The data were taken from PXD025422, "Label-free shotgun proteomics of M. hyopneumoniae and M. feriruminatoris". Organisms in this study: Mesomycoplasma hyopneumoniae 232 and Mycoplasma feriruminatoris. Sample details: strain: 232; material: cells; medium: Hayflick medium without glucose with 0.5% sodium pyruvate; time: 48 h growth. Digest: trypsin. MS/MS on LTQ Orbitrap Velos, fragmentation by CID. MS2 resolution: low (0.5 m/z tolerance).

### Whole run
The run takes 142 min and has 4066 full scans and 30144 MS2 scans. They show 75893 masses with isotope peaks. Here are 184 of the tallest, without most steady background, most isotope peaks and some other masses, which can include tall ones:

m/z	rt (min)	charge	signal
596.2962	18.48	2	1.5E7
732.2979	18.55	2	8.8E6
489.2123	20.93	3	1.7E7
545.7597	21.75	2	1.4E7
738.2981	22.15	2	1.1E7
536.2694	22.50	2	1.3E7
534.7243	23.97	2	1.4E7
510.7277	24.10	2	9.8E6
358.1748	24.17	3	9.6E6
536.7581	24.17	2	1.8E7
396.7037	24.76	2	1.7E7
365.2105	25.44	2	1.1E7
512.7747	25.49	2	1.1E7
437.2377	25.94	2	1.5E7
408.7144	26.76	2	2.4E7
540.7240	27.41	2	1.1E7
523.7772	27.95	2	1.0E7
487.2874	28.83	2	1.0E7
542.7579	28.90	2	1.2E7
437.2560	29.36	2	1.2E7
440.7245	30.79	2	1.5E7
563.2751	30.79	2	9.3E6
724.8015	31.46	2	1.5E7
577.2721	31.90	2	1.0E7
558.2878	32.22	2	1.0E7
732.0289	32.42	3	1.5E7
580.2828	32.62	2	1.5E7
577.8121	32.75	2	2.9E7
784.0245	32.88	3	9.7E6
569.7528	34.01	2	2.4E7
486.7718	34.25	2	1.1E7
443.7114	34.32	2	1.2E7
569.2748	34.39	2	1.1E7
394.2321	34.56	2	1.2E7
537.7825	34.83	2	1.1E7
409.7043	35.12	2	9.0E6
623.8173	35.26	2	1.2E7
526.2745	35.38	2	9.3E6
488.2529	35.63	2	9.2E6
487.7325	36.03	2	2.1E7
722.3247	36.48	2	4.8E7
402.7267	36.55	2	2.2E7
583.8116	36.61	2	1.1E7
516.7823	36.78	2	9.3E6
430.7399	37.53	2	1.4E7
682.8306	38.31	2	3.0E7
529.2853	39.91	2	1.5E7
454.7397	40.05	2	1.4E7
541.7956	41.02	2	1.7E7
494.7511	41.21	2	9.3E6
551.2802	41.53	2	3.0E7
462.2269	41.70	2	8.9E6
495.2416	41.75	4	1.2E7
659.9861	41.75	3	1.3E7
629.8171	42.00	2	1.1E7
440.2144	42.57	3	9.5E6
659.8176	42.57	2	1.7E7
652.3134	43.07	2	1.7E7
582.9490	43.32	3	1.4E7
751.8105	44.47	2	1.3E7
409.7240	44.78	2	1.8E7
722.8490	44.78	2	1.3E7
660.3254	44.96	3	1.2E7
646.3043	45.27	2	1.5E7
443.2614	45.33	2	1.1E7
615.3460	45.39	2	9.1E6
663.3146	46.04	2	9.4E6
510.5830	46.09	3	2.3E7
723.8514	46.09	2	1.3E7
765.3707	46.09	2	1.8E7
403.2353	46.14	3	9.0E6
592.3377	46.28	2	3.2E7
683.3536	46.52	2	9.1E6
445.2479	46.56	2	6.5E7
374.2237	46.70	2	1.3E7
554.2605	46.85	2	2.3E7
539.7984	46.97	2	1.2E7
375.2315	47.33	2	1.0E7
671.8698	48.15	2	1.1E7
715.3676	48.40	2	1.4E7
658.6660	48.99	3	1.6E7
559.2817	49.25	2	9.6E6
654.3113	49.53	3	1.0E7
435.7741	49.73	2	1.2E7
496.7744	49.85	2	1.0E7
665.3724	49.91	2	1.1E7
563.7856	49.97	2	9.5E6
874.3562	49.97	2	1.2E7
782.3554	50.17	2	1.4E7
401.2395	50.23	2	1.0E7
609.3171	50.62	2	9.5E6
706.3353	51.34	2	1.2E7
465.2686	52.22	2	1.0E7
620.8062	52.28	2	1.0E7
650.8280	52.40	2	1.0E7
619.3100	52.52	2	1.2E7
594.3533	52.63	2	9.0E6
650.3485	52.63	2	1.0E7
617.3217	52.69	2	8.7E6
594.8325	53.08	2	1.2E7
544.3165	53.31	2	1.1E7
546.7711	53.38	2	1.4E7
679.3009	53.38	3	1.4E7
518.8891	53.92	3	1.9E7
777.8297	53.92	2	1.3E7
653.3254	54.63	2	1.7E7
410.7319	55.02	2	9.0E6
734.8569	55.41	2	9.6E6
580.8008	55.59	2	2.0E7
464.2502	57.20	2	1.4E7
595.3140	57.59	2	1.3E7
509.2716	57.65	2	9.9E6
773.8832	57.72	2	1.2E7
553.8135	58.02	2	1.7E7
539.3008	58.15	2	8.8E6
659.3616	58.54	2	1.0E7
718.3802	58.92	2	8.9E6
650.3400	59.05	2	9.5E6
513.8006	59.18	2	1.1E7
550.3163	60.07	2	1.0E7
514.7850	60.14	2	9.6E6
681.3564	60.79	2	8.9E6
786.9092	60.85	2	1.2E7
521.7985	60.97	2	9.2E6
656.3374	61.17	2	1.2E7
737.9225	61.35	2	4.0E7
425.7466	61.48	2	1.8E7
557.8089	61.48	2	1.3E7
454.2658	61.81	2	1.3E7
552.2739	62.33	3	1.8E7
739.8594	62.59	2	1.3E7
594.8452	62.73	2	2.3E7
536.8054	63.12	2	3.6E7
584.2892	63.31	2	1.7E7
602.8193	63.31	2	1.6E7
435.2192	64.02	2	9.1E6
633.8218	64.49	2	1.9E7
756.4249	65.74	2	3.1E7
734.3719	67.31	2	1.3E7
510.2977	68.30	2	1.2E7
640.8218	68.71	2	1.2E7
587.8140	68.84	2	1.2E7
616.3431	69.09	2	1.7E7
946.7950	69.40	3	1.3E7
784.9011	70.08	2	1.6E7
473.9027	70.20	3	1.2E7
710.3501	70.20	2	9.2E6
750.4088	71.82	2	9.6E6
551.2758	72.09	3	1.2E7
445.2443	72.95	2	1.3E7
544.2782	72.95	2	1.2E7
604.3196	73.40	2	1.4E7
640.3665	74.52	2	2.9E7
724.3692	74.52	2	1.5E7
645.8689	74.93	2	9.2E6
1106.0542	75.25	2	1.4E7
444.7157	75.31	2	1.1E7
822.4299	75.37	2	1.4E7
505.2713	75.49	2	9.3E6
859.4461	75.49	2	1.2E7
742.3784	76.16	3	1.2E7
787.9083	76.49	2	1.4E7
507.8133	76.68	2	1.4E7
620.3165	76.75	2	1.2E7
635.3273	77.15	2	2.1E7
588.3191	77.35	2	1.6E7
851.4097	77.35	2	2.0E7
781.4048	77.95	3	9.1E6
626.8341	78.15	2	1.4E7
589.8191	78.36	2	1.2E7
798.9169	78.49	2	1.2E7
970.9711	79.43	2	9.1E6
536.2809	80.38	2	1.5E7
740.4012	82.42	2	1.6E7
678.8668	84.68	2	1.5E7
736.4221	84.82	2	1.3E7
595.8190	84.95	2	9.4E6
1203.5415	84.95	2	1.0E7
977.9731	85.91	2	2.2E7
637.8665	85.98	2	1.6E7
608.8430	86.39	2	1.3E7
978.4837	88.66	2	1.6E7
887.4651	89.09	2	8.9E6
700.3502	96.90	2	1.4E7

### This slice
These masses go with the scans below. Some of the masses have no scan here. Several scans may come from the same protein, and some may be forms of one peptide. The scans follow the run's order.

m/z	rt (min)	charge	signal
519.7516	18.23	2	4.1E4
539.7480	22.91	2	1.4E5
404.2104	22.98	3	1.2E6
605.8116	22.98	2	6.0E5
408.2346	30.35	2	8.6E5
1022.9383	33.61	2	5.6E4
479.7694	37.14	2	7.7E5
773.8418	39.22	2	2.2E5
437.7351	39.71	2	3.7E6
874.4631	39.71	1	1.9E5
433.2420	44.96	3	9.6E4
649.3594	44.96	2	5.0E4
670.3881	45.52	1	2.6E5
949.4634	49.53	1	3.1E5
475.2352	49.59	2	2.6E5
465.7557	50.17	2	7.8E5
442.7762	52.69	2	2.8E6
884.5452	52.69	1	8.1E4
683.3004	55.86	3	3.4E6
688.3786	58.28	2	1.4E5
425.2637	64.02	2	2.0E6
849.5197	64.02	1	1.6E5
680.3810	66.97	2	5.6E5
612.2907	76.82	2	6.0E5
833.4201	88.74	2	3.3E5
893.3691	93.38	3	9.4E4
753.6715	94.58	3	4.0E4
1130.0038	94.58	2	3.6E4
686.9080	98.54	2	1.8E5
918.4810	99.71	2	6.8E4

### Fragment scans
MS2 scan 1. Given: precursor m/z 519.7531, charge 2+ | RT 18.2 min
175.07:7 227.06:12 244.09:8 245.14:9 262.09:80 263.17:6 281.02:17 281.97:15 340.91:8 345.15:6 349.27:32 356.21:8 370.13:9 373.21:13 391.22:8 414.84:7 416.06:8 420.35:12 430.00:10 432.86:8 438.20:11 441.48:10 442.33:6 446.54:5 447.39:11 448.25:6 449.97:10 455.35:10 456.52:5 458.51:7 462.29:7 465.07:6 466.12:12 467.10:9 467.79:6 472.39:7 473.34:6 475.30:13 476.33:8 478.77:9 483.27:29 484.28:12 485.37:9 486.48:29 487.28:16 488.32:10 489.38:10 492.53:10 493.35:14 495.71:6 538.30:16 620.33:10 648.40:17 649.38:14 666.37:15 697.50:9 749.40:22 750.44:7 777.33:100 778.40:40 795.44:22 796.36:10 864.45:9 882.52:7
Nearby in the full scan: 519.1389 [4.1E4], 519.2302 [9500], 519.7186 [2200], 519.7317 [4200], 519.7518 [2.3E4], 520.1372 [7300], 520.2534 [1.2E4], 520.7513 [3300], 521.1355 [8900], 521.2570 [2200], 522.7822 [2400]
Assignments: [(175.07, "y1+"), (262.09, "y2+"), (391.22, "y3+"), (538.30, "y4+"), (666.37, "y5+"), (795.44, "y6+"), (244.09, "b2+"), (373.21, "b3+"), (648.40, "b5+"), (777.33, "b6+"), (864.45, "b7+"), (245.14, "y2-NH3+"), (227.06, "b2-NH3+"), (356.21, "b3-NH3+"), (483.27, "b4-H2O+"), (345.15, "a3+"), (620.33, "a5+"), (749.40, "a6+"), (778.40, "b6+ 13C"), (796.36, "y6+ 13C")]
Sequences that fit:
- SREQFESR, probability 0.99
Source protein: Small ribosomal subunit protein uS10 (rpsJ, O50185, Mesomycoplasma hyopneumoniae)

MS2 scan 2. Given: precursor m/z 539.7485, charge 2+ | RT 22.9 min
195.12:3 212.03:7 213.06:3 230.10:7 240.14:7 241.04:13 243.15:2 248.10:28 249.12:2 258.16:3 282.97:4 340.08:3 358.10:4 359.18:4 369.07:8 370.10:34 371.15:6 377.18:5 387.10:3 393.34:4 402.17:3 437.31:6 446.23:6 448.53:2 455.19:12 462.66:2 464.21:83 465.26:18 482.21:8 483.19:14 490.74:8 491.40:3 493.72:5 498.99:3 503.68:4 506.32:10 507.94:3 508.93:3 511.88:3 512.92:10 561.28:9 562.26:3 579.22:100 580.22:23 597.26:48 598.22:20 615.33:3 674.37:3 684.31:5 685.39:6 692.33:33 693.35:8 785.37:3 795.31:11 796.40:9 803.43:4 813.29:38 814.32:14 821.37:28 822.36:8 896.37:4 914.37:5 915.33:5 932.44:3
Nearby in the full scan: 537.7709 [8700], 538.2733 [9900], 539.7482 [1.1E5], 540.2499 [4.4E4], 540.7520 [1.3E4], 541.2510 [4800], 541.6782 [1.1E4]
Assignments: [(248.10, "y2+"), (377.18, "y3+"), (464.21, "y4+"), (579.22, "y5+"), (692.33, "y6+"), (821.37, "y7+"), (258.16, "b2+"), (387.10, "b3+"), (615.33, "b5+"), (446.23, "y4-H2O+"), (561.28, "y5-H2O+"), (240.14, "b2-H2O+"), (241.04, "b2-NH3+"), (369.07, "b3-H2O+"), (370.10, "b3-NH3+"), (482.21, "b4-H2O+"), (483.19, "b4-NH3+"), (597.26, "b5-H2O+"), (684.31, "b6-H2O+"), (813.29, "b7-H2O+"), (914.37, "b8-H2O+"), (915.33, "b8-NH3+"), (371.15, "b3-NH3+ 13C"), (465.26, "y4+ 13C"), (580.22, "y5+ 13C"), (693.35, "y6+ 13C"), (822.36, "y7+ 13C")]
Sequences that fit:
- QEELDSETK, probability 0.99
Source protein: Segregation and condensation protein A (mhp653, Q5ZZQ4, Mesomycoplasma hyopneumoniae)

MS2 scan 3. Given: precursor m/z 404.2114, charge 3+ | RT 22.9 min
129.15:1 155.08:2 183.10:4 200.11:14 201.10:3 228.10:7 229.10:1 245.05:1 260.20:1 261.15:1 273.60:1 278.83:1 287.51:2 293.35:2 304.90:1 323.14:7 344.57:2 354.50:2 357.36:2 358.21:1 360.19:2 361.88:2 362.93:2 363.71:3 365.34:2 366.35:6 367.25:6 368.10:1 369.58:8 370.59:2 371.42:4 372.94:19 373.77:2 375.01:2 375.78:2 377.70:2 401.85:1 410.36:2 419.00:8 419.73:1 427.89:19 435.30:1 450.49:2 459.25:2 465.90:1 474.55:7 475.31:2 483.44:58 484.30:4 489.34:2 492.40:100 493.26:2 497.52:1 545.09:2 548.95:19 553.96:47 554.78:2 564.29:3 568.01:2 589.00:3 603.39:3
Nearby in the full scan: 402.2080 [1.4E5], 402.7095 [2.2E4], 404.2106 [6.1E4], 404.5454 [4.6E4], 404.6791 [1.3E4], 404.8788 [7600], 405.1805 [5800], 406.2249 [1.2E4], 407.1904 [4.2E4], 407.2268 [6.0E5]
Assignments: [(489.34, "y4+"), (603.39, "y5+"), (427.89, "y7++"), (492.40, "y8++"), (548.95, "y9++"), (228.10, "b2+"), (483.44, "y8-H2O++"), (200.11, "a2+")]
Sequences that fit:
- NLENHNTQIK, probability 0.99
Source protein: Recombination protein RecR (recR, Q601T0, Mesomycoplasma hyopneumoniae)

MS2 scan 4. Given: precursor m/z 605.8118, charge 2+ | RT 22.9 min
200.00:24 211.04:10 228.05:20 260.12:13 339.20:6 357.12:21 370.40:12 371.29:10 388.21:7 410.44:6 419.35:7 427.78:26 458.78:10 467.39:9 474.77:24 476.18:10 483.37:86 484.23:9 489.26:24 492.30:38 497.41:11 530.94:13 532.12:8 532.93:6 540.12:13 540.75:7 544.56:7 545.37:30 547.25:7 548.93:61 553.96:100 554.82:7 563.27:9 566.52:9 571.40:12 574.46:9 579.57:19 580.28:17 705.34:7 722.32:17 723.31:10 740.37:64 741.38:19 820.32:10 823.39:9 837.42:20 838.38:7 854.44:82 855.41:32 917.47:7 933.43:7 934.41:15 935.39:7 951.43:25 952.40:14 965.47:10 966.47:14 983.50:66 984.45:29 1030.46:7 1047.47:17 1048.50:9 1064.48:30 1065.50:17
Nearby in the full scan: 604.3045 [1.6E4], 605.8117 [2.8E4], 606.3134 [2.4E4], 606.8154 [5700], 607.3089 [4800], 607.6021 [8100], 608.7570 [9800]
The same neutral mass as scan 3, at another charge and at about the same time. Shared peaks include scan 3's b2+, y4+, y7++, y8++ and y9++.
Assignments: [(260.12, "y2+"), (388.21, "y3+"), (489.26, "y4+"), (740.37, "y6+"), (854.44, "y7+"), (427.78, "y7++"), (983.50, "y8+"), (492.30, "y8++"), (548.93, "y9++"), (228.05, "b2+"), (357.12, "b3+"), (722.32, "b6+"), (823.39, "b7+"), (951.43, "b8+"), (1064.48, "b9+"), (837.42, "y7-NH3+"), (965.47, "y8-H2O+"), (966.47, "y8-NH3+"), (483.37, "y8-H2O++"), (211.04, "b2-NH3+"), (339.20, "b3-H2O+"), (705.34, "b6-NH3+"), (933.43, "b8-H2O+"), (934.41, "b8-NH3+"), (1047.47, "b9-NH3+"), (580.28, "a5+"), (741.38, "y6+ 13C"), (838.38, "y7-NH3+ 13C"), (855.41, "y7+ 13C"), (935.39, "b8-NH3+ 13C"), (952.40, "b8+ 13C"), (984.45, "y8+ 13C"), (1048.50, "b9-NH3+ 13C"), (1065.50, "b9+ 13C")]
Sequences that fit:
- NLENHNTQIK, probability 0.99
Source protein: Recombination protein RecR (recR, Q601T0, Mesomycoplasma hyopneumoniae)

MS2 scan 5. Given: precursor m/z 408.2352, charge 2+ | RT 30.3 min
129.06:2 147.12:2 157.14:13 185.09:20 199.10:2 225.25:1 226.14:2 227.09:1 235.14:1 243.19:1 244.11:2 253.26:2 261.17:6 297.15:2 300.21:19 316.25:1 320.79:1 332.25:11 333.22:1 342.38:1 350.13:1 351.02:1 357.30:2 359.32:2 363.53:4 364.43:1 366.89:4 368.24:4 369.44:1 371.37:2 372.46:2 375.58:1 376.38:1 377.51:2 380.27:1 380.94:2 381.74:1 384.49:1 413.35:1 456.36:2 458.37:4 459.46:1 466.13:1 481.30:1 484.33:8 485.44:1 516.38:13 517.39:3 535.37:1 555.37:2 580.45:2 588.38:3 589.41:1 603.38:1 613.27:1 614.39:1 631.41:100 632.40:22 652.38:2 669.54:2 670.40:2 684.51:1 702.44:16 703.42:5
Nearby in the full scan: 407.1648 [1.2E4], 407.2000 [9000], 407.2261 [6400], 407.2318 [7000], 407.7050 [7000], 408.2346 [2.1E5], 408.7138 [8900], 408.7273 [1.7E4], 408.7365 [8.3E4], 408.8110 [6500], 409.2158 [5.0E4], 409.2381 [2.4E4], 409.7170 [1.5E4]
Assignments: [(147.12, "y1+"), (261.17, "y2+"), (332.25, "y3+"), (516.38, "y5+"), (631.41, "y6+"), (702.44, "y7+"), (185.09, "b2+"), (300.21, "b3+"), (484.33, "b5+"), (129.06, "y1-H2O+"), (157.14, "a2+"), (485.44, "b5+ 13C"), (517.39, "y5+ 13C"), (632.40, "y6+ 13C"), (703.42, "y7+ 13C")]
Sequences that fit:
- LADLAANK, probability 0.99
Source protein: Recombination protein RecR (recR, Q601T0, Mesomycoplasma hyopneumoniae)

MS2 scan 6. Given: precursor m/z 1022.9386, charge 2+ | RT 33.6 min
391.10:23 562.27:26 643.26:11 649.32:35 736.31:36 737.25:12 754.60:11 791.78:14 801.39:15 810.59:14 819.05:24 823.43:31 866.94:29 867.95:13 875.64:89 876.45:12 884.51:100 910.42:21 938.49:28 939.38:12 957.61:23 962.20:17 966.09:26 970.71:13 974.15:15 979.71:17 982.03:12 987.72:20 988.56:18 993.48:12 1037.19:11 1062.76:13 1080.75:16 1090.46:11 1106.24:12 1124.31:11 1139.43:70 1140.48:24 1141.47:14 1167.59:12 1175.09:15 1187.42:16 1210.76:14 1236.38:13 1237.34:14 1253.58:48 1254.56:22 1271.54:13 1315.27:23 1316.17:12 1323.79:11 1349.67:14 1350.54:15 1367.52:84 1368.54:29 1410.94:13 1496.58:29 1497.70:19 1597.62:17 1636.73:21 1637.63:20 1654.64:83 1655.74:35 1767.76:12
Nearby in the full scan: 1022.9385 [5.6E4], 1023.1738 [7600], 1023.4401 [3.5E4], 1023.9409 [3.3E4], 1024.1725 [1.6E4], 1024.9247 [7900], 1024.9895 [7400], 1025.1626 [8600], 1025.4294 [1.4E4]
Assignments: none made
Sequences that fit: no reliable match

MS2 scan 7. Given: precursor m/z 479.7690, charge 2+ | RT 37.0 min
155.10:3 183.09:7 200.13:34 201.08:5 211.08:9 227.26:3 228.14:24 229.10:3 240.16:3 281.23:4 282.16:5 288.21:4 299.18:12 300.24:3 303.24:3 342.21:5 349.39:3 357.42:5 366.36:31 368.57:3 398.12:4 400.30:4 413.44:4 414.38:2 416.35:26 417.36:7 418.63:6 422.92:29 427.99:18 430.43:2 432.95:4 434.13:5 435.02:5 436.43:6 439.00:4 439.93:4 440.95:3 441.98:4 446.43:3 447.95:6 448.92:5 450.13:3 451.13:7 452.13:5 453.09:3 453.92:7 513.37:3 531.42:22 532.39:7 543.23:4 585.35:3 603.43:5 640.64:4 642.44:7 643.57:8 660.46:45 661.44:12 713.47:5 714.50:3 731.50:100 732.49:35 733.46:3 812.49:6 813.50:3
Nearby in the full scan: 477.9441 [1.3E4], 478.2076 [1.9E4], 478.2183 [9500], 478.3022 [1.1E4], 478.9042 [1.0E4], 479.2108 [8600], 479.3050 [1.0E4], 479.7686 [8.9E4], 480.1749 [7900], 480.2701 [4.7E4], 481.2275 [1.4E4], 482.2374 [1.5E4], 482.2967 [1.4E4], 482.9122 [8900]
Assignments: [(303.24, "y2+"), (416.35, "y3+"), (531.42, "y4+"), (660.46, "y5+"), (731.50, "y6+"), (366.36, "y6++"), (422.92, "y7++"), (228.14, "b2+"), (299.18, "b3+"), (543.23, "b5+"), (812.49, "b7+"), (513.37, "y4-H2O+"), (642.44, "y5-H2O+"), (713.47, "y6-H2O+"), (211.08, "b2-NH3+"), (281.23, "b3-H2O+"), (282.16, "b3-NH3+"), (200.13, "a2+"), (400.30, "a4+"), (417.36, "y3+ 13C"), (532.39, "y4+ 13C"), (661.44, "y5+ 13C"), (732.49, "y6+ 13C"), (813.50, "b7+ 13C")]
Sequences that fit:
- NLAEDLRK, probability 0.99
Source protein: Recombination protein RecR (recR, Q601T0, Mesomycoplasma hyopneumoniae)

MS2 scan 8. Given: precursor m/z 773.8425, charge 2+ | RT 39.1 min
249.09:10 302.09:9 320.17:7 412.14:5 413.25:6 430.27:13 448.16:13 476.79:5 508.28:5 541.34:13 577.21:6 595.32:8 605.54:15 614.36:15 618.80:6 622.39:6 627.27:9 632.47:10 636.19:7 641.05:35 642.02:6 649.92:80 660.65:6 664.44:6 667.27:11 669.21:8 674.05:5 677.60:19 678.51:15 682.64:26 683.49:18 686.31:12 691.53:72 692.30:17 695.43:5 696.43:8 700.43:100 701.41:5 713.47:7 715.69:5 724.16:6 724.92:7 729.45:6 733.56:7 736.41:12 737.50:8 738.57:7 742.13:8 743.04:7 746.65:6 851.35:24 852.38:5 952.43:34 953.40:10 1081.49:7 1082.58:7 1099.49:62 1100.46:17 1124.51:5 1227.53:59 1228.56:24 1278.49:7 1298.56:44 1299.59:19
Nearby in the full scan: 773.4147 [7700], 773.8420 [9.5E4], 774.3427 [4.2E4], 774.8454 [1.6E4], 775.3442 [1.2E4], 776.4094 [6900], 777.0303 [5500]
Assignments: [(249.09, "y2+"), (320.17, "y3+"), (448.16, "y4+"), (595.32, "y5+"), (696.43, "y6+"), (508.28, "b4+"), (622.39, "b5+"), (736.41, "b6+"), (851.35, "b7+"), (952.43, "b8+"), (1099.49, "b9+"), (1227.53, "b10+"), (614.36, "b10++"), (1298.56, "b11+"), (649.92, "b11++"), (700.43, "b12++"), (302.09, "y3-H2O+"), (430.27, "y4-H2O+"), (577.21, "y5-H2O+"), (1278.49, "y11-H2O+"), (1081.49, "b9-H2O+"), (852.38, "b7+ 13C"), (953.40, "b8+ 13C"), (1100.46, "b9+ 13C"), (1228.56, "b10+ 13C"), (1299.59, "b11+ 13C")]
Sequences that fit:
- HIEQNNDTFQATE, probability 0.99
Source protein: Lipoprotein (mhp345, Q600V9, Mesomycoplasma hyopneumoniae)

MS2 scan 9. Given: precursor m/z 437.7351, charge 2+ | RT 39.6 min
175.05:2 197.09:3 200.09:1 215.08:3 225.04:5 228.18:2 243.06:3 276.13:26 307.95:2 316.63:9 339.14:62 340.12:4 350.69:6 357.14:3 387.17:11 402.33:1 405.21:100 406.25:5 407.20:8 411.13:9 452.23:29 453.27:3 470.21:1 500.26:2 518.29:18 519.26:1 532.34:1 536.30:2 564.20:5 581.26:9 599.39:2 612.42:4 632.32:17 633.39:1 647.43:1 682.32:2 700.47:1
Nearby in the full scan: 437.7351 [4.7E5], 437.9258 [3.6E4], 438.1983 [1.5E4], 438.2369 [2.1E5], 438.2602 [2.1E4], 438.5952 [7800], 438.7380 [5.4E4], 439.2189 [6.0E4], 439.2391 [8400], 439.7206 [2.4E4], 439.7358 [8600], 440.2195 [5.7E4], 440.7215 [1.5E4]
Assignments: [(175.05, "y1+"), (276.13, "y2+"), (405.21, "y3+"), (518.29, "y4+"), (632.32, "y5+"), (316.63, "y5++"), (243.06, "b2+"), (357.14, "b3+"), (470.21, "b4+"), (387.17, "y3-H2O+"), (225.04, "b2-H2O+"), (339.14, "b3-H2O+"), (452.23, "b4-H2O+"), (581.26, "b5-H2O+"), (215.08, "a2+"), (406.25, "y3+ 13C"), (519.26, "y4+ 13C"), (633.39, "y5+ 13C")]
Sequences that fit:
- ELNIETR, probability 0.99
Source protein: Small ribosomal subunit protein uS10 (rpsJ, O50185, Mesomycoplasma hyopneumoniae)

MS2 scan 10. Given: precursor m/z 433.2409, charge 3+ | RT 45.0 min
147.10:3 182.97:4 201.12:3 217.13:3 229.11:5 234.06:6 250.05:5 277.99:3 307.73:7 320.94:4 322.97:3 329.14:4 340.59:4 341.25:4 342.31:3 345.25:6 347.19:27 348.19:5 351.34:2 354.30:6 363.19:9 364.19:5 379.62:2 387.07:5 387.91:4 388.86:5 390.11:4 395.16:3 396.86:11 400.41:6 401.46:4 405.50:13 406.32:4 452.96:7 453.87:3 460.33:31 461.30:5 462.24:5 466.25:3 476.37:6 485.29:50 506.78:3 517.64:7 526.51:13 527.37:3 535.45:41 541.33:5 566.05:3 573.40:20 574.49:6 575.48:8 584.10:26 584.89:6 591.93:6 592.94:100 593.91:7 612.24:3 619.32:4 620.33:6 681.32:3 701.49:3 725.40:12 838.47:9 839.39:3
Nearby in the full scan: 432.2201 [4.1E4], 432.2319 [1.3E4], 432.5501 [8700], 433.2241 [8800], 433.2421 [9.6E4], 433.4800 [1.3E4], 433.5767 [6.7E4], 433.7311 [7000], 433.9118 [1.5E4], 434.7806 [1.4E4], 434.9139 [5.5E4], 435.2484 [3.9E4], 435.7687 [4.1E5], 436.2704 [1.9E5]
Assignments: [(147.10, "y1+"), (234.06, "y2+"), (347.19, "y3+"), (460.33, "y4+"), (573.40, "y5+"), (701.49, "y6+"), (535.45, "y10++"), (592.94, "y11++"), (229.11, "b2+"), (725.40, "b7+"), (363.19, "b7++"), (838.47, "b8+"), (526.51, "y10-H2O++"), (584.10, "y11-H2O++"), (201.12, "a2+"), (461.30, "y4+ 13C"), (574.49, "y5+ 13C"), (839.39, "b8+ 13C")]
Sequences that fit:
- LDGHSSQLILSK, probability 0.99
Source protein: Segregation and condensation protein A (mhp653, Q5ZZQ4, Mesomycoplasma hyopneumoniae)

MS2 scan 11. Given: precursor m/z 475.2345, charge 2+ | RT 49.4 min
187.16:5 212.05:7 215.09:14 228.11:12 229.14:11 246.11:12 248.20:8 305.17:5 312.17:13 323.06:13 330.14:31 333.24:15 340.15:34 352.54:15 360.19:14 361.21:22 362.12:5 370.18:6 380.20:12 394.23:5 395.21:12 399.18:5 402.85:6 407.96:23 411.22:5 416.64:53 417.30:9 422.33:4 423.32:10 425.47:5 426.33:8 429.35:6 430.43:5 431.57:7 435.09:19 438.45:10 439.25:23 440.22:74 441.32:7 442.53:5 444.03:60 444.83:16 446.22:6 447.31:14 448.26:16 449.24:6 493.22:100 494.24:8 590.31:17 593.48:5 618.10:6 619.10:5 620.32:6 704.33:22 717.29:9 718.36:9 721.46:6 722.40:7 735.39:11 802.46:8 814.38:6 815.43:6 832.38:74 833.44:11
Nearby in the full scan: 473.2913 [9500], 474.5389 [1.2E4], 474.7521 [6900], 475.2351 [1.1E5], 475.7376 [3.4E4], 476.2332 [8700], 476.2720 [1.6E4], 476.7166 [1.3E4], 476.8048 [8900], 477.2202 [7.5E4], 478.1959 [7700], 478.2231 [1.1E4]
Assignments: [(246.11, "y2+"), (360.19, "y3+"), (620.32, "y5+"), (735.39, "y6+"), (215.09, "b2+"), (330.14, "b3+"), (493.22, "b4+"), (590.31, "b5+"), (704.33, "b6+"), (832.38, "b7+"), (228.11, "y2-H2O+"), (439.25, "y4-H2O+"), (440.22, "y4-NH3+"), (717.29, "y6-H2O+"), (312.17, "b3-H2O+"), (814.38, "b7-H2O+"), (815.43, "b7-NH3+"), (187.16, "a2+"), (441.32, "y4-NH3+ 13C"), (494.24, "b4+ 13C"), (833.44, "b7+ 13C")]
Sequences that fit:
- ITDYPNQV, probability 0.95
Source protein: Nucleoid-associated protein mhp122 (mhp122, Q601S9, Mesomycoplasma hyopneumoniae)

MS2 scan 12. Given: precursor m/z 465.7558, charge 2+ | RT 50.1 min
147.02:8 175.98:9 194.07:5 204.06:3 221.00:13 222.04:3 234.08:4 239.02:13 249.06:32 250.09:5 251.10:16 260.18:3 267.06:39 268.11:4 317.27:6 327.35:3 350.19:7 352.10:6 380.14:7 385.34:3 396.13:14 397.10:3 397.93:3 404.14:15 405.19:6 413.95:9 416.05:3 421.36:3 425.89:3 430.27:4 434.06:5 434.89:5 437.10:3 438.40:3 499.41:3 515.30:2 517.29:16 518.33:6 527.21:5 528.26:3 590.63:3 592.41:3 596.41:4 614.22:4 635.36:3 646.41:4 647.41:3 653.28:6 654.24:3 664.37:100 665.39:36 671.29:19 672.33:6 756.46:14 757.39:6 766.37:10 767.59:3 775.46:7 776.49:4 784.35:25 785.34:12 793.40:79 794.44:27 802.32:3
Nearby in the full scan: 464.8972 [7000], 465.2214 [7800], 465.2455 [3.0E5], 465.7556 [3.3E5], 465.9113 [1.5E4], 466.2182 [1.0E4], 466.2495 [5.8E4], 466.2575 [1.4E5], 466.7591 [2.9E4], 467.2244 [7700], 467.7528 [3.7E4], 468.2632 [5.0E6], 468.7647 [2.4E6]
Assignments: [(147.02, "y1+"), (260.18, "y2+"), (317.27, "y3+"), (404.14, "y4+"), (517.29, "y5+"), (664.37, "y6+"), (793.40, "y7+"), (267.06, "b2+"), (527.21, "b4+"), (614.22, "b5+"), (671.29, "b6+"), (784.35, "b7+"), (646.41, "y6-H2O+"), (775.46, "y7-H2O+"), (249.06, "b2-H2O+"), (396.13, "b3-H2O+"), (653.28, "b6-H2O+"), (766.37, "b7-H2O+"), (239.02, "a2+"), (397.10, "b3-H2O+ 13C"), (405.19, "y4+ 13C"), (518.33, "y5+ 13C"), (654.24, "b6-H2O+ 13C"), (665.39, "y6+ 13C"), (672.33, "b6+ 13C"), (776.49, "y7-H2O+ 13C"), (785.34, "b7+ 13C"), (794.44, "y7+ 13C")]
Sequences that fit:
- HEFLSGLK, probability 0.99
Source protein: Recombination protein RecR (recR, Q601T0, Mesomycoplasma hyopneumoniae)

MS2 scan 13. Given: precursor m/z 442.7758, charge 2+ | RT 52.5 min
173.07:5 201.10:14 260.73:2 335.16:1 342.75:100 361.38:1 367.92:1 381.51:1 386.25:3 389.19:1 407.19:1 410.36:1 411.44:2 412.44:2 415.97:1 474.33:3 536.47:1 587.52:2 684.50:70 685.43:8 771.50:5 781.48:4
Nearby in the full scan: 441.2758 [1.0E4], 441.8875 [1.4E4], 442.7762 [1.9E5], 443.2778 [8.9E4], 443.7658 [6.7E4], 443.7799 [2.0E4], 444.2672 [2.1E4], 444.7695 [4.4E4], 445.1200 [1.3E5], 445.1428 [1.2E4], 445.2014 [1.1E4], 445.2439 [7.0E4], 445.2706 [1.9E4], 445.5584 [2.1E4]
Assignments: [(474.33, "y4+"), (684.50, "y6+"), (342.75, "y6++"), (771.50, "y7+"), (386.25, "y7++"), (201.10, "b2+"), (173.07, "a2+"), (685.43, "y6+ 13C")]
Sequences that fit:
- ISPILVDK, probability 0.99
Source protein: Nucleoid-associated protein mhp122 (mhp122, Q601S9, Mesomycoplasma hyopneumoniae)

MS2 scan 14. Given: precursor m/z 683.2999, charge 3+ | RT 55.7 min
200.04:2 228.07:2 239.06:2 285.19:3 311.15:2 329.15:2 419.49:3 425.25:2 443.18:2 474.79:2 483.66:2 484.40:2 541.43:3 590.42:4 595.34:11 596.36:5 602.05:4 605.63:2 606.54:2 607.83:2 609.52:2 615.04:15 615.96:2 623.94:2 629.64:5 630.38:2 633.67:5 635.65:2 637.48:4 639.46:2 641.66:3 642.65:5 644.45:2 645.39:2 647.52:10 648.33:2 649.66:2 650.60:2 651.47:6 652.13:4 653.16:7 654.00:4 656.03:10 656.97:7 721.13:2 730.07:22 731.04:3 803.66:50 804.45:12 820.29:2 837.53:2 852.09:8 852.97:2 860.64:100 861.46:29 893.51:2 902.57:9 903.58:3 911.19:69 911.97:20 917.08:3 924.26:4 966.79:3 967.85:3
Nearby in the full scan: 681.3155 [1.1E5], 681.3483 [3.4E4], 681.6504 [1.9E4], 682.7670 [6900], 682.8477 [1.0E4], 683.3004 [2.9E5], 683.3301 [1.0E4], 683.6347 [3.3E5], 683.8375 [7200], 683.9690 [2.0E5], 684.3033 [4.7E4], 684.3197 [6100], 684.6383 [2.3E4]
Assignments: none made
Sequences that fit: unassigned

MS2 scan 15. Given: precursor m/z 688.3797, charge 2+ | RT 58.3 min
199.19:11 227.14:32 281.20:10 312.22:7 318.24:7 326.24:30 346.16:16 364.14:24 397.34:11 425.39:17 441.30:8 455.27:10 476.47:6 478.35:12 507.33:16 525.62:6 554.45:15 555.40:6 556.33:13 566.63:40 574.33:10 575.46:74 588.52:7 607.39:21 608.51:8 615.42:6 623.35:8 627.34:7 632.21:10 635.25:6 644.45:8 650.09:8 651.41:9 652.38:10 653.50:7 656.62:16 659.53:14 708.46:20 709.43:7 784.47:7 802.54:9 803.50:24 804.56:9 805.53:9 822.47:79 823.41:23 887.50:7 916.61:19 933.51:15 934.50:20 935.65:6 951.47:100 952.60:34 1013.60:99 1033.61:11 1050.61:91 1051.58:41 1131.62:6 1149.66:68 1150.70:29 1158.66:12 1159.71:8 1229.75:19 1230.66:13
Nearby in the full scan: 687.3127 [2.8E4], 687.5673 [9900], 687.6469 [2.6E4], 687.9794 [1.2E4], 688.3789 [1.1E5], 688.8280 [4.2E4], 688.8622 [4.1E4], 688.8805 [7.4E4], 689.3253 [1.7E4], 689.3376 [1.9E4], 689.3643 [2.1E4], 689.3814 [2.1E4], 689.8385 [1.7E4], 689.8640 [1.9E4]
Assignments: [(478.35, "y4+"), (607.39, "y5+"), (708.46, "y6+"), (822.47, "y7+"), (951.47, "y8+"), (476.47, "y8++"), (1050.61, "y9+"), (1149.66, "y10+"), (575.46, "y10++"), (227.14, "b2+"), (326.24, "b3+"), (425.39, "b4+"), (554.45, "b5+"), (1158.66, "b10+"), (1229.75, "b11+"), (933.51, "y8-H2O+"), (934.50, "y8-NH3+"), (1033.61, "y9-NH3+"), (1131.62, "y10-H2O+"), (651.41, "b6-NH3+"), (199.19, "a2+"), (397.34, "a4+"), (555.40, "b5+ 13C"), (608.51, "y5+ 13C"), (709.43, "y6+ 13C"), (823.41, "y7+ 13C"), (935.65, "y8-NH3+ 13C"), (952.60, "y8+ 13C"), (1051.58, "y9+ 13C"), (1150.70, "y10+ 13C"), (1159.71, "b10+ 13C"), (1230.66, "b11+ 13C")]
Sequences that fit:
- ILVVENTEM[Oxidation]IAK, probability 0.99
Source protein: Recombination protein RecR (recR, Q601T0, Mesomycoplasma hyopneumoniae)

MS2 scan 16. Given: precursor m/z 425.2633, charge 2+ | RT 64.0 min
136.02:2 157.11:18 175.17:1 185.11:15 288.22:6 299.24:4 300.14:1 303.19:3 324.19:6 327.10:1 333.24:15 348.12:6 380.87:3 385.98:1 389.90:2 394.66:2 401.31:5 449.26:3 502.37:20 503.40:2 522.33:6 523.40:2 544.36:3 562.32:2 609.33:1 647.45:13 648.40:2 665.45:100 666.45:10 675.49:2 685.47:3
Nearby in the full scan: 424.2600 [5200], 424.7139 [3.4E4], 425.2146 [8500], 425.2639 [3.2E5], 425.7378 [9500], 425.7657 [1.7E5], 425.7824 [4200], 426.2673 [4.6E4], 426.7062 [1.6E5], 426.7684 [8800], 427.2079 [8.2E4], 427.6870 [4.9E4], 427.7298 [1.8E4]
Assignments: [(175.17, "y1+"), (288.22, "y2+"), (401.31, "y3+"), (502.37, "y4+"), (665.45, "y5+"), (333.24, "y5++"), (185.11, "b2+"), (348.12, "b3+"), (449.26, "b4+"), (562.32, "b5+"), (675.49, "b6+"), (324.19, "y5-H2O++"), (544.36, "b5-H2O+"), (157.11, "a2+ or y1-H2O+"), (647.45, "y5-H2O+ or a6+"), (136.02, "Y immonium"), (503.40, "y4+ 13C"), (666.45, "y5+ 13C")]
Sequences that fit:
- AIYTILR, probability 0.99
Source protein: Small ribosomal subunit protein uS10 (rpsJ, O50185, Mesomycoplasma hyopneumoniae)

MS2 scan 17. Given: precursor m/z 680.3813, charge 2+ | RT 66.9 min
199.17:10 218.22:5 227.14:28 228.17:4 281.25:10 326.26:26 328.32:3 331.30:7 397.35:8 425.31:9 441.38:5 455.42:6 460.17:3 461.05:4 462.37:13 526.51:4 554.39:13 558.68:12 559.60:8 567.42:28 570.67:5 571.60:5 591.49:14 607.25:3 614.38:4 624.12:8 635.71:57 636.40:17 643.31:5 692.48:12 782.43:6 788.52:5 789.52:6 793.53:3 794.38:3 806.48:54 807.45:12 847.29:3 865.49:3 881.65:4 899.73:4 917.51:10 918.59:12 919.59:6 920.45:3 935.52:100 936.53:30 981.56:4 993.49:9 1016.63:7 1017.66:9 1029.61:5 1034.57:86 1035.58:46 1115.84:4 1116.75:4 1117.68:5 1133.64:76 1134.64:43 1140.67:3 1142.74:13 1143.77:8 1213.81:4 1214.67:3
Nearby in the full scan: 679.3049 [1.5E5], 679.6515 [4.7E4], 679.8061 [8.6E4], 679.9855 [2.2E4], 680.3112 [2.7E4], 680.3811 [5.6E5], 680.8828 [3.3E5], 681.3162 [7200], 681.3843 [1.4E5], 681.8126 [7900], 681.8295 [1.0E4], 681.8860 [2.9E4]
Compared with scan 15, the neutral mass is about 16.00 Da lighter. Recurring here: that scan's b2+, b3+, b4+ and b5+. Moved by the same mass: that scan's b10+ to 1142.74, b11+ to 1213.81, y4+ to 462.37, y5+ to 591.49, y6+ to 692.48.
Assignments: [(218.22, "y2+"), (331.30, "y3+"), (462.37, "y4+"), (591.49, "y5+"), (692.48, "y6+"), (806.48, "y7+"), (935.52, "y8+"), (1034.57, "y9+"), (1133.64, "y10+"), (567.42, "y10++"), (624.12, "y11++"), (227.14, "b2+"), (326.26, "b3+"), (425.31, "b4+"), (554.39, "b5+"), (1029.61, "b9+"), (1142.74, "b10+"), (1213.81, "b11+"), (788.52, "y7-H2O+"), (789.52, "y7-NH3+"), (917.51, "y8-H2O+"), (1016.63, "y9-H2O+"), (881.65, "b8-NH3+"), (199.17, "a2+"), (397.35, "a4+"), (526.51, "a5+"), (807.45, "y7+ 13C"), (936.53, "y8+ 13C"), (1035.58, "y9+ 13C"), (1134.64, "y10+ 13C"), (1143.77, "b10+ 13C"), (1214.67, "b11+ 13C")]
Sequences that fit:
- ILVVENTEMIAK, probability 0.99
Source protein: Recombination protein RecR (recR, Q601T0, Mesomycoplasma hyopneumoniae)

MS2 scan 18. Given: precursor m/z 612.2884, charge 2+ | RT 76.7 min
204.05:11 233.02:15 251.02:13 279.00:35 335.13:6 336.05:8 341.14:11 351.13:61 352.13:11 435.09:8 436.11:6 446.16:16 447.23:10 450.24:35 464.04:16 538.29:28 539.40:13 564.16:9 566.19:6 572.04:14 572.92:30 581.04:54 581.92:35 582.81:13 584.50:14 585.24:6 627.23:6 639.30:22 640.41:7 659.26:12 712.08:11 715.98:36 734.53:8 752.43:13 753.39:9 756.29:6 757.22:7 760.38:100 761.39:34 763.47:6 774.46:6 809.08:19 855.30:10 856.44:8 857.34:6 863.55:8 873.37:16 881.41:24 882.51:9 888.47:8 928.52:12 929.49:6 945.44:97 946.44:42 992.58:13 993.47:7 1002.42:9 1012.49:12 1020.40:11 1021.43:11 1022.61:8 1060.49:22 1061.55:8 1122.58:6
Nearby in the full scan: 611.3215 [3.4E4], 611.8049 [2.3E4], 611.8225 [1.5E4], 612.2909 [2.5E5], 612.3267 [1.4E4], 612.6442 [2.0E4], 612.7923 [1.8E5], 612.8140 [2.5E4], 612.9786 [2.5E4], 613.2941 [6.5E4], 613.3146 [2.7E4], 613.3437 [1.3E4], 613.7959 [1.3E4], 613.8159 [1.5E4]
Assignments: [(204.05, "y2+"), (351.13, "y3+"), (450.24, "y4+"), (760.38, "y6+"), (888.47, "y7+"), (945.44, "y8+"), (1060.49, "y9+"), (279.00, "b2+"), (336.05, "b3+"), (464.04, "b4+"), (627.23, "b5+"), (774.46, "b6+"), (873.37, "b7+"), (1020.40, "b8+"), (446.16, "b4-H2O+"), (756.29, "b6-H2O+"), (757.22, "b6-NH3+"), (855.30, "b7-H2O+"), (1002.42, "b8-H2O+"), (251.02, "a2+"), (352.13, "y3+ 13C"), (761.39, "y6+ 13C"), (946.44, "y8+ 13C"), (1061.55, "y9+ 13C")]
Sequences that fit:
- YDGQYFVFGK, probability 0.99
Source protein: Recombination protein RecR (recR, Q601T0, Mesomycoplasma hyopneumoniae)

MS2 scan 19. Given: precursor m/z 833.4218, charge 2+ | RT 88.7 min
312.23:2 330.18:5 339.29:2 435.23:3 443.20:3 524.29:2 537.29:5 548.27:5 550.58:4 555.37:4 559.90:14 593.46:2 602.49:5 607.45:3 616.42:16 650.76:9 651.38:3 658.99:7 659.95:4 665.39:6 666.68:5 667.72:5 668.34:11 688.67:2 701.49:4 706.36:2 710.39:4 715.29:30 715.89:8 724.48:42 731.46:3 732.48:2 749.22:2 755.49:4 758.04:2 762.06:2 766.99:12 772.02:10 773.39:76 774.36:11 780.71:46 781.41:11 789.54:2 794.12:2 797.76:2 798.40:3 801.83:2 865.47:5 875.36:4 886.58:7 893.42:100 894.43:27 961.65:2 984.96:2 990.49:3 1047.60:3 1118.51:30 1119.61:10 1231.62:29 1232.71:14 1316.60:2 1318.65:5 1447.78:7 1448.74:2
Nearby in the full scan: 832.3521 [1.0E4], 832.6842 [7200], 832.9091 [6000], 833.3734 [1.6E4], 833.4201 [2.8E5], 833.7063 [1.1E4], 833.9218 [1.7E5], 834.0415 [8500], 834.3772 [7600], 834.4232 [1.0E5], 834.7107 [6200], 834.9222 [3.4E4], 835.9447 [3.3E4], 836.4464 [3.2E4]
Assignments: [(435.23, "y4+"), (548.27, "y5+"), (773.39, "y8+"), (886.58, "y9+"), (665.39, "b6+"), (893.42, "b8+"), (990.49, "b9+"), (1047.60, "b10+"), (1118.51, "b11+"), (559.90, "b11++"), (1231.62, "b12+"), (616.42, "b12++"), (1318.65, "b13+"), (1447.78, "b14+"), (724.48, "b14++"), (780.71, "b15++"), (330.18, "y3-H2O+"), (875.36, "b8-H2O+"), (772.02, "b15-H2O++"), (865.47, "a8+"), (774.36, "y8+ 13C"), (894.43, "b8+ 13C"), (1119.61, "b11+ 13C"), (1232.71, "b12+ 13C"), (1448.74, "b14+ 13C")]
Sequences that fit:
- AVEHLDDLPGALSELS, probability 0.99

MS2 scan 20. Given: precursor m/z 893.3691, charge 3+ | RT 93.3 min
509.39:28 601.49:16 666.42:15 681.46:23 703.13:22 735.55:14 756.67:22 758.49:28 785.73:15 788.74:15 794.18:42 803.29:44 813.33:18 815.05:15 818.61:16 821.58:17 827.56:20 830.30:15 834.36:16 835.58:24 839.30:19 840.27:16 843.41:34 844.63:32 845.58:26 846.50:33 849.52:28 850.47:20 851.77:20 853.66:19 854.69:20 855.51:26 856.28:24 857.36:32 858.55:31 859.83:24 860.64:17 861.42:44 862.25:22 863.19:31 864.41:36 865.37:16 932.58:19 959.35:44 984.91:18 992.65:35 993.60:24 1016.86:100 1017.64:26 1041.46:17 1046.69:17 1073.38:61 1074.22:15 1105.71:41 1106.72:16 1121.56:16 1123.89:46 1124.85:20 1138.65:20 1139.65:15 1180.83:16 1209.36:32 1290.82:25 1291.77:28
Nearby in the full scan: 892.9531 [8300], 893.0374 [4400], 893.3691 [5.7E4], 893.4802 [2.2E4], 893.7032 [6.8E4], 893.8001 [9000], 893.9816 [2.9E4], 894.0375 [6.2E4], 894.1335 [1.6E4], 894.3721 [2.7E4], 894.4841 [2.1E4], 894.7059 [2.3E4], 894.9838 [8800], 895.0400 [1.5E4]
Assignments: none made
Sequences that fit: no reliable match

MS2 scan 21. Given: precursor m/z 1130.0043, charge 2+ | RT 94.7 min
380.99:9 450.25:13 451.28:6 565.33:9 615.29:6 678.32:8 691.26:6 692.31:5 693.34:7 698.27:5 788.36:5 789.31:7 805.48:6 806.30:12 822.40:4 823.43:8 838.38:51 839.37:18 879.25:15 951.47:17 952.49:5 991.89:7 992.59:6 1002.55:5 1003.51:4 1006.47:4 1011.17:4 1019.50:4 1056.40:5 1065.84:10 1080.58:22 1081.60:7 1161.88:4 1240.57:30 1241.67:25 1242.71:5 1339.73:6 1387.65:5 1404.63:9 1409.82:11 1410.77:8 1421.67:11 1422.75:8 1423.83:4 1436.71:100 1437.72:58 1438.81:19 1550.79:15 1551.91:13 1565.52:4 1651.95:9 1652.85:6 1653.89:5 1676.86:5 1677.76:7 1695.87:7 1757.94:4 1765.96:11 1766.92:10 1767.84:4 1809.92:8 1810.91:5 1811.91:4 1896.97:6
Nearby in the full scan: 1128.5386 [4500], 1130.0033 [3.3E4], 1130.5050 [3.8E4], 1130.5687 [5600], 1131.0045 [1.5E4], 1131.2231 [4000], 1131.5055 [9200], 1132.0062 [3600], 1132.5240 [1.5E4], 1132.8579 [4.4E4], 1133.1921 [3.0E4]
Assignments: [(450.25, "y3+"), (565.33, "y4+"), (678.32, "y5+"), (838.38, "y6+"), (951.47, "y7+"), (1080.58, "y8+"), (1240.57, "y9+"), (1339.73, "y10+"), (1436.71, "y11+"), (1550.79, "y12+"), (1651.95, "y13+"), (1765.96, "y14+"), (380.99, "b3+"), (823.43, "b7+"), (1019.50, "b9+"), (1421.67, "b12+"), (1809.92, "b15+"), (691.26, "b6-H2O+"), (805.48, "b7-H2O+"), (806.30, "b7-NH3+"), (1002.55, "b9-NH3+"), (1404.63, "b12-NH3+"), (1676.86, "b14-H2O+"), (1677.76, "b14-NH3+"), (839.37, "y6+ 13C"), (952.49, "y7+ 13C"), (1081.60, "y8+ 13C"), (1241.67, "y9+ 13C"), (1422.75, "b12+ 13C"), (1437.72, "y11+ 13C"), (1551.91, "y12+ 13C"), (1652.85, "y13+ 13C"), (1766.92, "y14+ 13C"), (1810.91, "b15+ 13C")]
Sequences that fit:
- C[Carbamidomethyl]GYLNTNPVC[Carbamidomethyl]EIC[Carbamidomethyl]LDFQR, probability 0.99
Source protein: Recombination protein RecR (recR, Q601T0, Mesomycoplasma hyopneumoniae)

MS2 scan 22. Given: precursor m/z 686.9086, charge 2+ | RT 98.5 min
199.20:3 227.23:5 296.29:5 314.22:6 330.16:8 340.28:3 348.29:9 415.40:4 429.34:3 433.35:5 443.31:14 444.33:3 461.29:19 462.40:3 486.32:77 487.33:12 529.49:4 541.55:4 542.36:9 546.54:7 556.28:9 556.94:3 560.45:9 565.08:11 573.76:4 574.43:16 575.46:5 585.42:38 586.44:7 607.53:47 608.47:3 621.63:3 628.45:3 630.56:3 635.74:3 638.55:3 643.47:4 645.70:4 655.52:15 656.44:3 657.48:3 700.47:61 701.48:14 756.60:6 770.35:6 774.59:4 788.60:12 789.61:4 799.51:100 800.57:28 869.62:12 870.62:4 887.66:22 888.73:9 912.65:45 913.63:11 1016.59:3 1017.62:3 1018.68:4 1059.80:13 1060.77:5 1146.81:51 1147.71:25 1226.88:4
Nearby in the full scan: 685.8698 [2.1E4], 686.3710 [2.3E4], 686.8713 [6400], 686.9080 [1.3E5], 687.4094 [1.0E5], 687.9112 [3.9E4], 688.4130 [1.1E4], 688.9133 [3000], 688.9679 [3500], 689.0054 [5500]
Assignments: [(486.32, "y4+"), (585.42, "y5+"), (700.47, "y6+"), (799.51, "y7+"), (912.65, "y8+"), (1059.80, "y9+"), (1146.81, "y10+"), (630.56, "y11++"), (227.23, "b2+"), (314.22, "b3+"), (461.29, "b4+"), (574.43, "b5+"), (788.60, "b7+"), (887.66, "b8+"), (1226.88, "b11+"), (565.08, "y10-H2O++"), (296.29, "b3-H2O+"), (443.31, "b4-H2O+"), (556.28, "b5-H2O+"), (655.52, "b6-H2O+"), (869.62, "b8-H2O+"), (199.20, "a2+"), (433.35, "a4+"), (546.54, "a5+"), (462.40, "b4+ 13C"), (487.33, "y4+ 13C"), (575.46, "b5+ 13C"), (586.44, "y5+ 13C"), (656.44, "b6-H2O+ 13C"), (701.48, "y6+ 13C"), (789.61, "b7+ 13C"), (800.57, "y7+ 13C"), (870.62, "b8-H2O+ 13C"), (888.73, "b8+ 13C"), (913.63, "y8+ 13C"), (1060.77, "y9+ 13C"), (1147.71, "y10+ 13C")]
Sequences that fit:
- ILSFLVDVPIEK, probability 0.99
Source protein: Recombination protein RecR (recR, Q601T0, Mesomycoplasma hyopneumoniae)

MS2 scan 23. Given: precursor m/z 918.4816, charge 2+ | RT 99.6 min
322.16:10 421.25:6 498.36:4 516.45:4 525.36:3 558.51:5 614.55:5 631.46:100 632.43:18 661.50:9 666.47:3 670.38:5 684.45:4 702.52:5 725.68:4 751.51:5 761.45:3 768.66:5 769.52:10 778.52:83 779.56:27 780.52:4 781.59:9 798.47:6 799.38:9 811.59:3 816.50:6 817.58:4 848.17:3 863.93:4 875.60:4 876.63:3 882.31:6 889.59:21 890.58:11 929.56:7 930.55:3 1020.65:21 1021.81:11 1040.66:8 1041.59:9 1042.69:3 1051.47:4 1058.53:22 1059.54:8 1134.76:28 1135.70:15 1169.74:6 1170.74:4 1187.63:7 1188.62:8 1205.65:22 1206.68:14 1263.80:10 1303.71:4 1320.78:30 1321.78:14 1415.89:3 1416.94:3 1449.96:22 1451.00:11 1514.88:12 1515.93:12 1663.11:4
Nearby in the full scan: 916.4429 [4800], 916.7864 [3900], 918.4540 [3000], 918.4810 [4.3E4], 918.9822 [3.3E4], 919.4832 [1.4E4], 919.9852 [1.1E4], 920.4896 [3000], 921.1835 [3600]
Assignments: [(322.16, "y2+"), (421.25, "y3+"), (631.46, "y5+"), (778.52, "y6+"), (1020.65, "y8+"), (1134.76, "y9+"), (1263.80, "y10+"), (1320.78, "y11+"), (1449.96, "y12+"), (725.68, "y12++"), (702.52, "b7+"), (816.50, "b8+"), (929.56, "b9+"), (1058.53, "b10+"), (1205.65, "b11+"), (1415.89, "b13+"), (1514.88, "b14+"), (614.55, "y5-NH3+"), (761.45, "y6-NH3+"), (889.59, "y7-H2O+"), (1303.71, "y11-NH3+"), (498.36, "b5-H2O+"), (684.45, "b7-H2O+"), (798.47, "b8-H2O+"), (799.38, "b8-NH3+"), (1040.66, "b10-H2O+"), (1041.59, "b10-NH3+"), (1187.63, "b11-H2O+"), (1188.62, "b11-NH3+"), (779.56, "y6+ 13C"), (930.55, "b9+ 13C"), (1021.81, "y8+ 13C"), (1042.69, "b10-NH3+ 13C"), (1059.54, "b10+ 13C"), (1135.70, "y9+ 13C"), (1206.68, "b11+ 13C"), (1321.78, "y11+ 13C"), (1416.94, "b13+ 13C"), (1451.00, "y12+ 13C"), (1515.93, "b14+ 13C")]
Sequences that fit:
- TTAIEGENIEFPLVFR, probability 0.99
Source protein: Lipoprotein (mhp345, Q600V9, Mesomycoplasma hyopneumoniae)

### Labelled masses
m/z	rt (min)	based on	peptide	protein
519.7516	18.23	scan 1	SREQFESR	rpsJ
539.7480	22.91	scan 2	QEELDSETK	mhp653
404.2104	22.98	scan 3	NLENHNTQIK	recR
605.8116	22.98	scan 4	NLENHNTQIK	recR
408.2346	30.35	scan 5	LADLAANK	recR
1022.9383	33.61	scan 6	not assigned	-
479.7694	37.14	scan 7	NLAEDLRK	recR
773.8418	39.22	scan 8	HIEQNNDTFQATE	mhp345
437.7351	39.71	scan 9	ELNIETR	rpsJ
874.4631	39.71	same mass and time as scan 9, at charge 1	ELNIETR	rpsJ
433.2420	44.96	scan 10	LDGHSSQLILSK	mhp653
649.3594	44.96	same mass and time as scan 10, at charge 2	LDGHSSQLILSK	mhp653
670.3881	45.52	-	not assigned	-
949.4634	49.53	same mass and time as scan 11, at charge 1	ITDYPNQV	mhp122
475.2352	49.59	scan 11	ITDYPNQV	mhp122
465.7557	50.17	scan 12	HEFLSGLK	recR
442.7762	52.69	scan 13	ISPILVDK	mhp122
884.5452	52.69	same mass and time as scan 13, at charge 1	ISPILVDK	mhp122
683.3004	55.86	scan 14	not assigned	-
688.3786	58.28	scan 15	ILVVENTEM[Oxidation]IAK	recR
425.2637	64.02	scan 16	AIYTILR	rpsJ
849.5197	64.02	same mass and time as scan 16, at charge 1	AIYTILR	rpsJ
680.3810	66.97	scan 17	ILVVENTEMIAK	recR
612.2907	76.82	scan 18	YDGQYFVFGK	recR
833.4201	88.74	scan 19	AVEHLDDLPGALSELS	-
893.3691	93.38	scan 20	not assigned	-
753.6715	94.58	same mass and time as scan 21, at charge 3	C[Carbamidomethyl]GYLNTNPVC[Carbamidomethyl]EIC[Carbamidomethyl]LDFQR	recR
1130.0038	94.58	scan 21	C[Carbamidomethyl]GYLNTNPVC[Carbamidomethyl]EIC[Carbamidomethyl]LDFQR	recR
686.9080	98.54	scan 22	ILSFLVDVPIEK	recR
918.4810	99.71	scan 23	TTAIEGENIEFPLVFR	mhp345

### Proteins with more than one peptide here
- Scans 1, 9 and 16: 3 peptides of Small ribosomal subunit protein uS10 (rpsJ, O50185, Mesomycoplasma hyopneumoniae). These scans cover residues 31-37, 47-53 and 61-68 of its 106 residues.
- Scans 2 and 10: 2 peptides of Segregation and condensation protein A (mhp653, Q5ZZQ4, Mesomycoplasma hyopneumoniae). These scans cover residues 83-91 and 144-155 of its 249 residues.
- Scans 3, 4, 5, 7, 12, 15, 17, 18, 21 and 22: 8 peptides of Recombination protein RecR (recR, Q601T0, Mesomycoplasma hyopneumoniae). These scans cover residues 8-15, 27-38, 59-76, 80-91, 98-107, 112-121, 123-130 and 153-160 of its 194 residues.
- Scans 8 and 23: 2 peptides of Lipoprotein (mhp345, Q600V9, Mesomycoplasma hyopneumoniae). These scans cover residues 150-165 and 198-210 of its 210 residues.
- Scans 11 and 13: 2 peptides of Nucleoid-associated protein mhp122 (mhp122, Q601S9, Mesomycoplasma hyopneumoniae). These scans cover residues 51-58 and 86-93 of its 93 residues.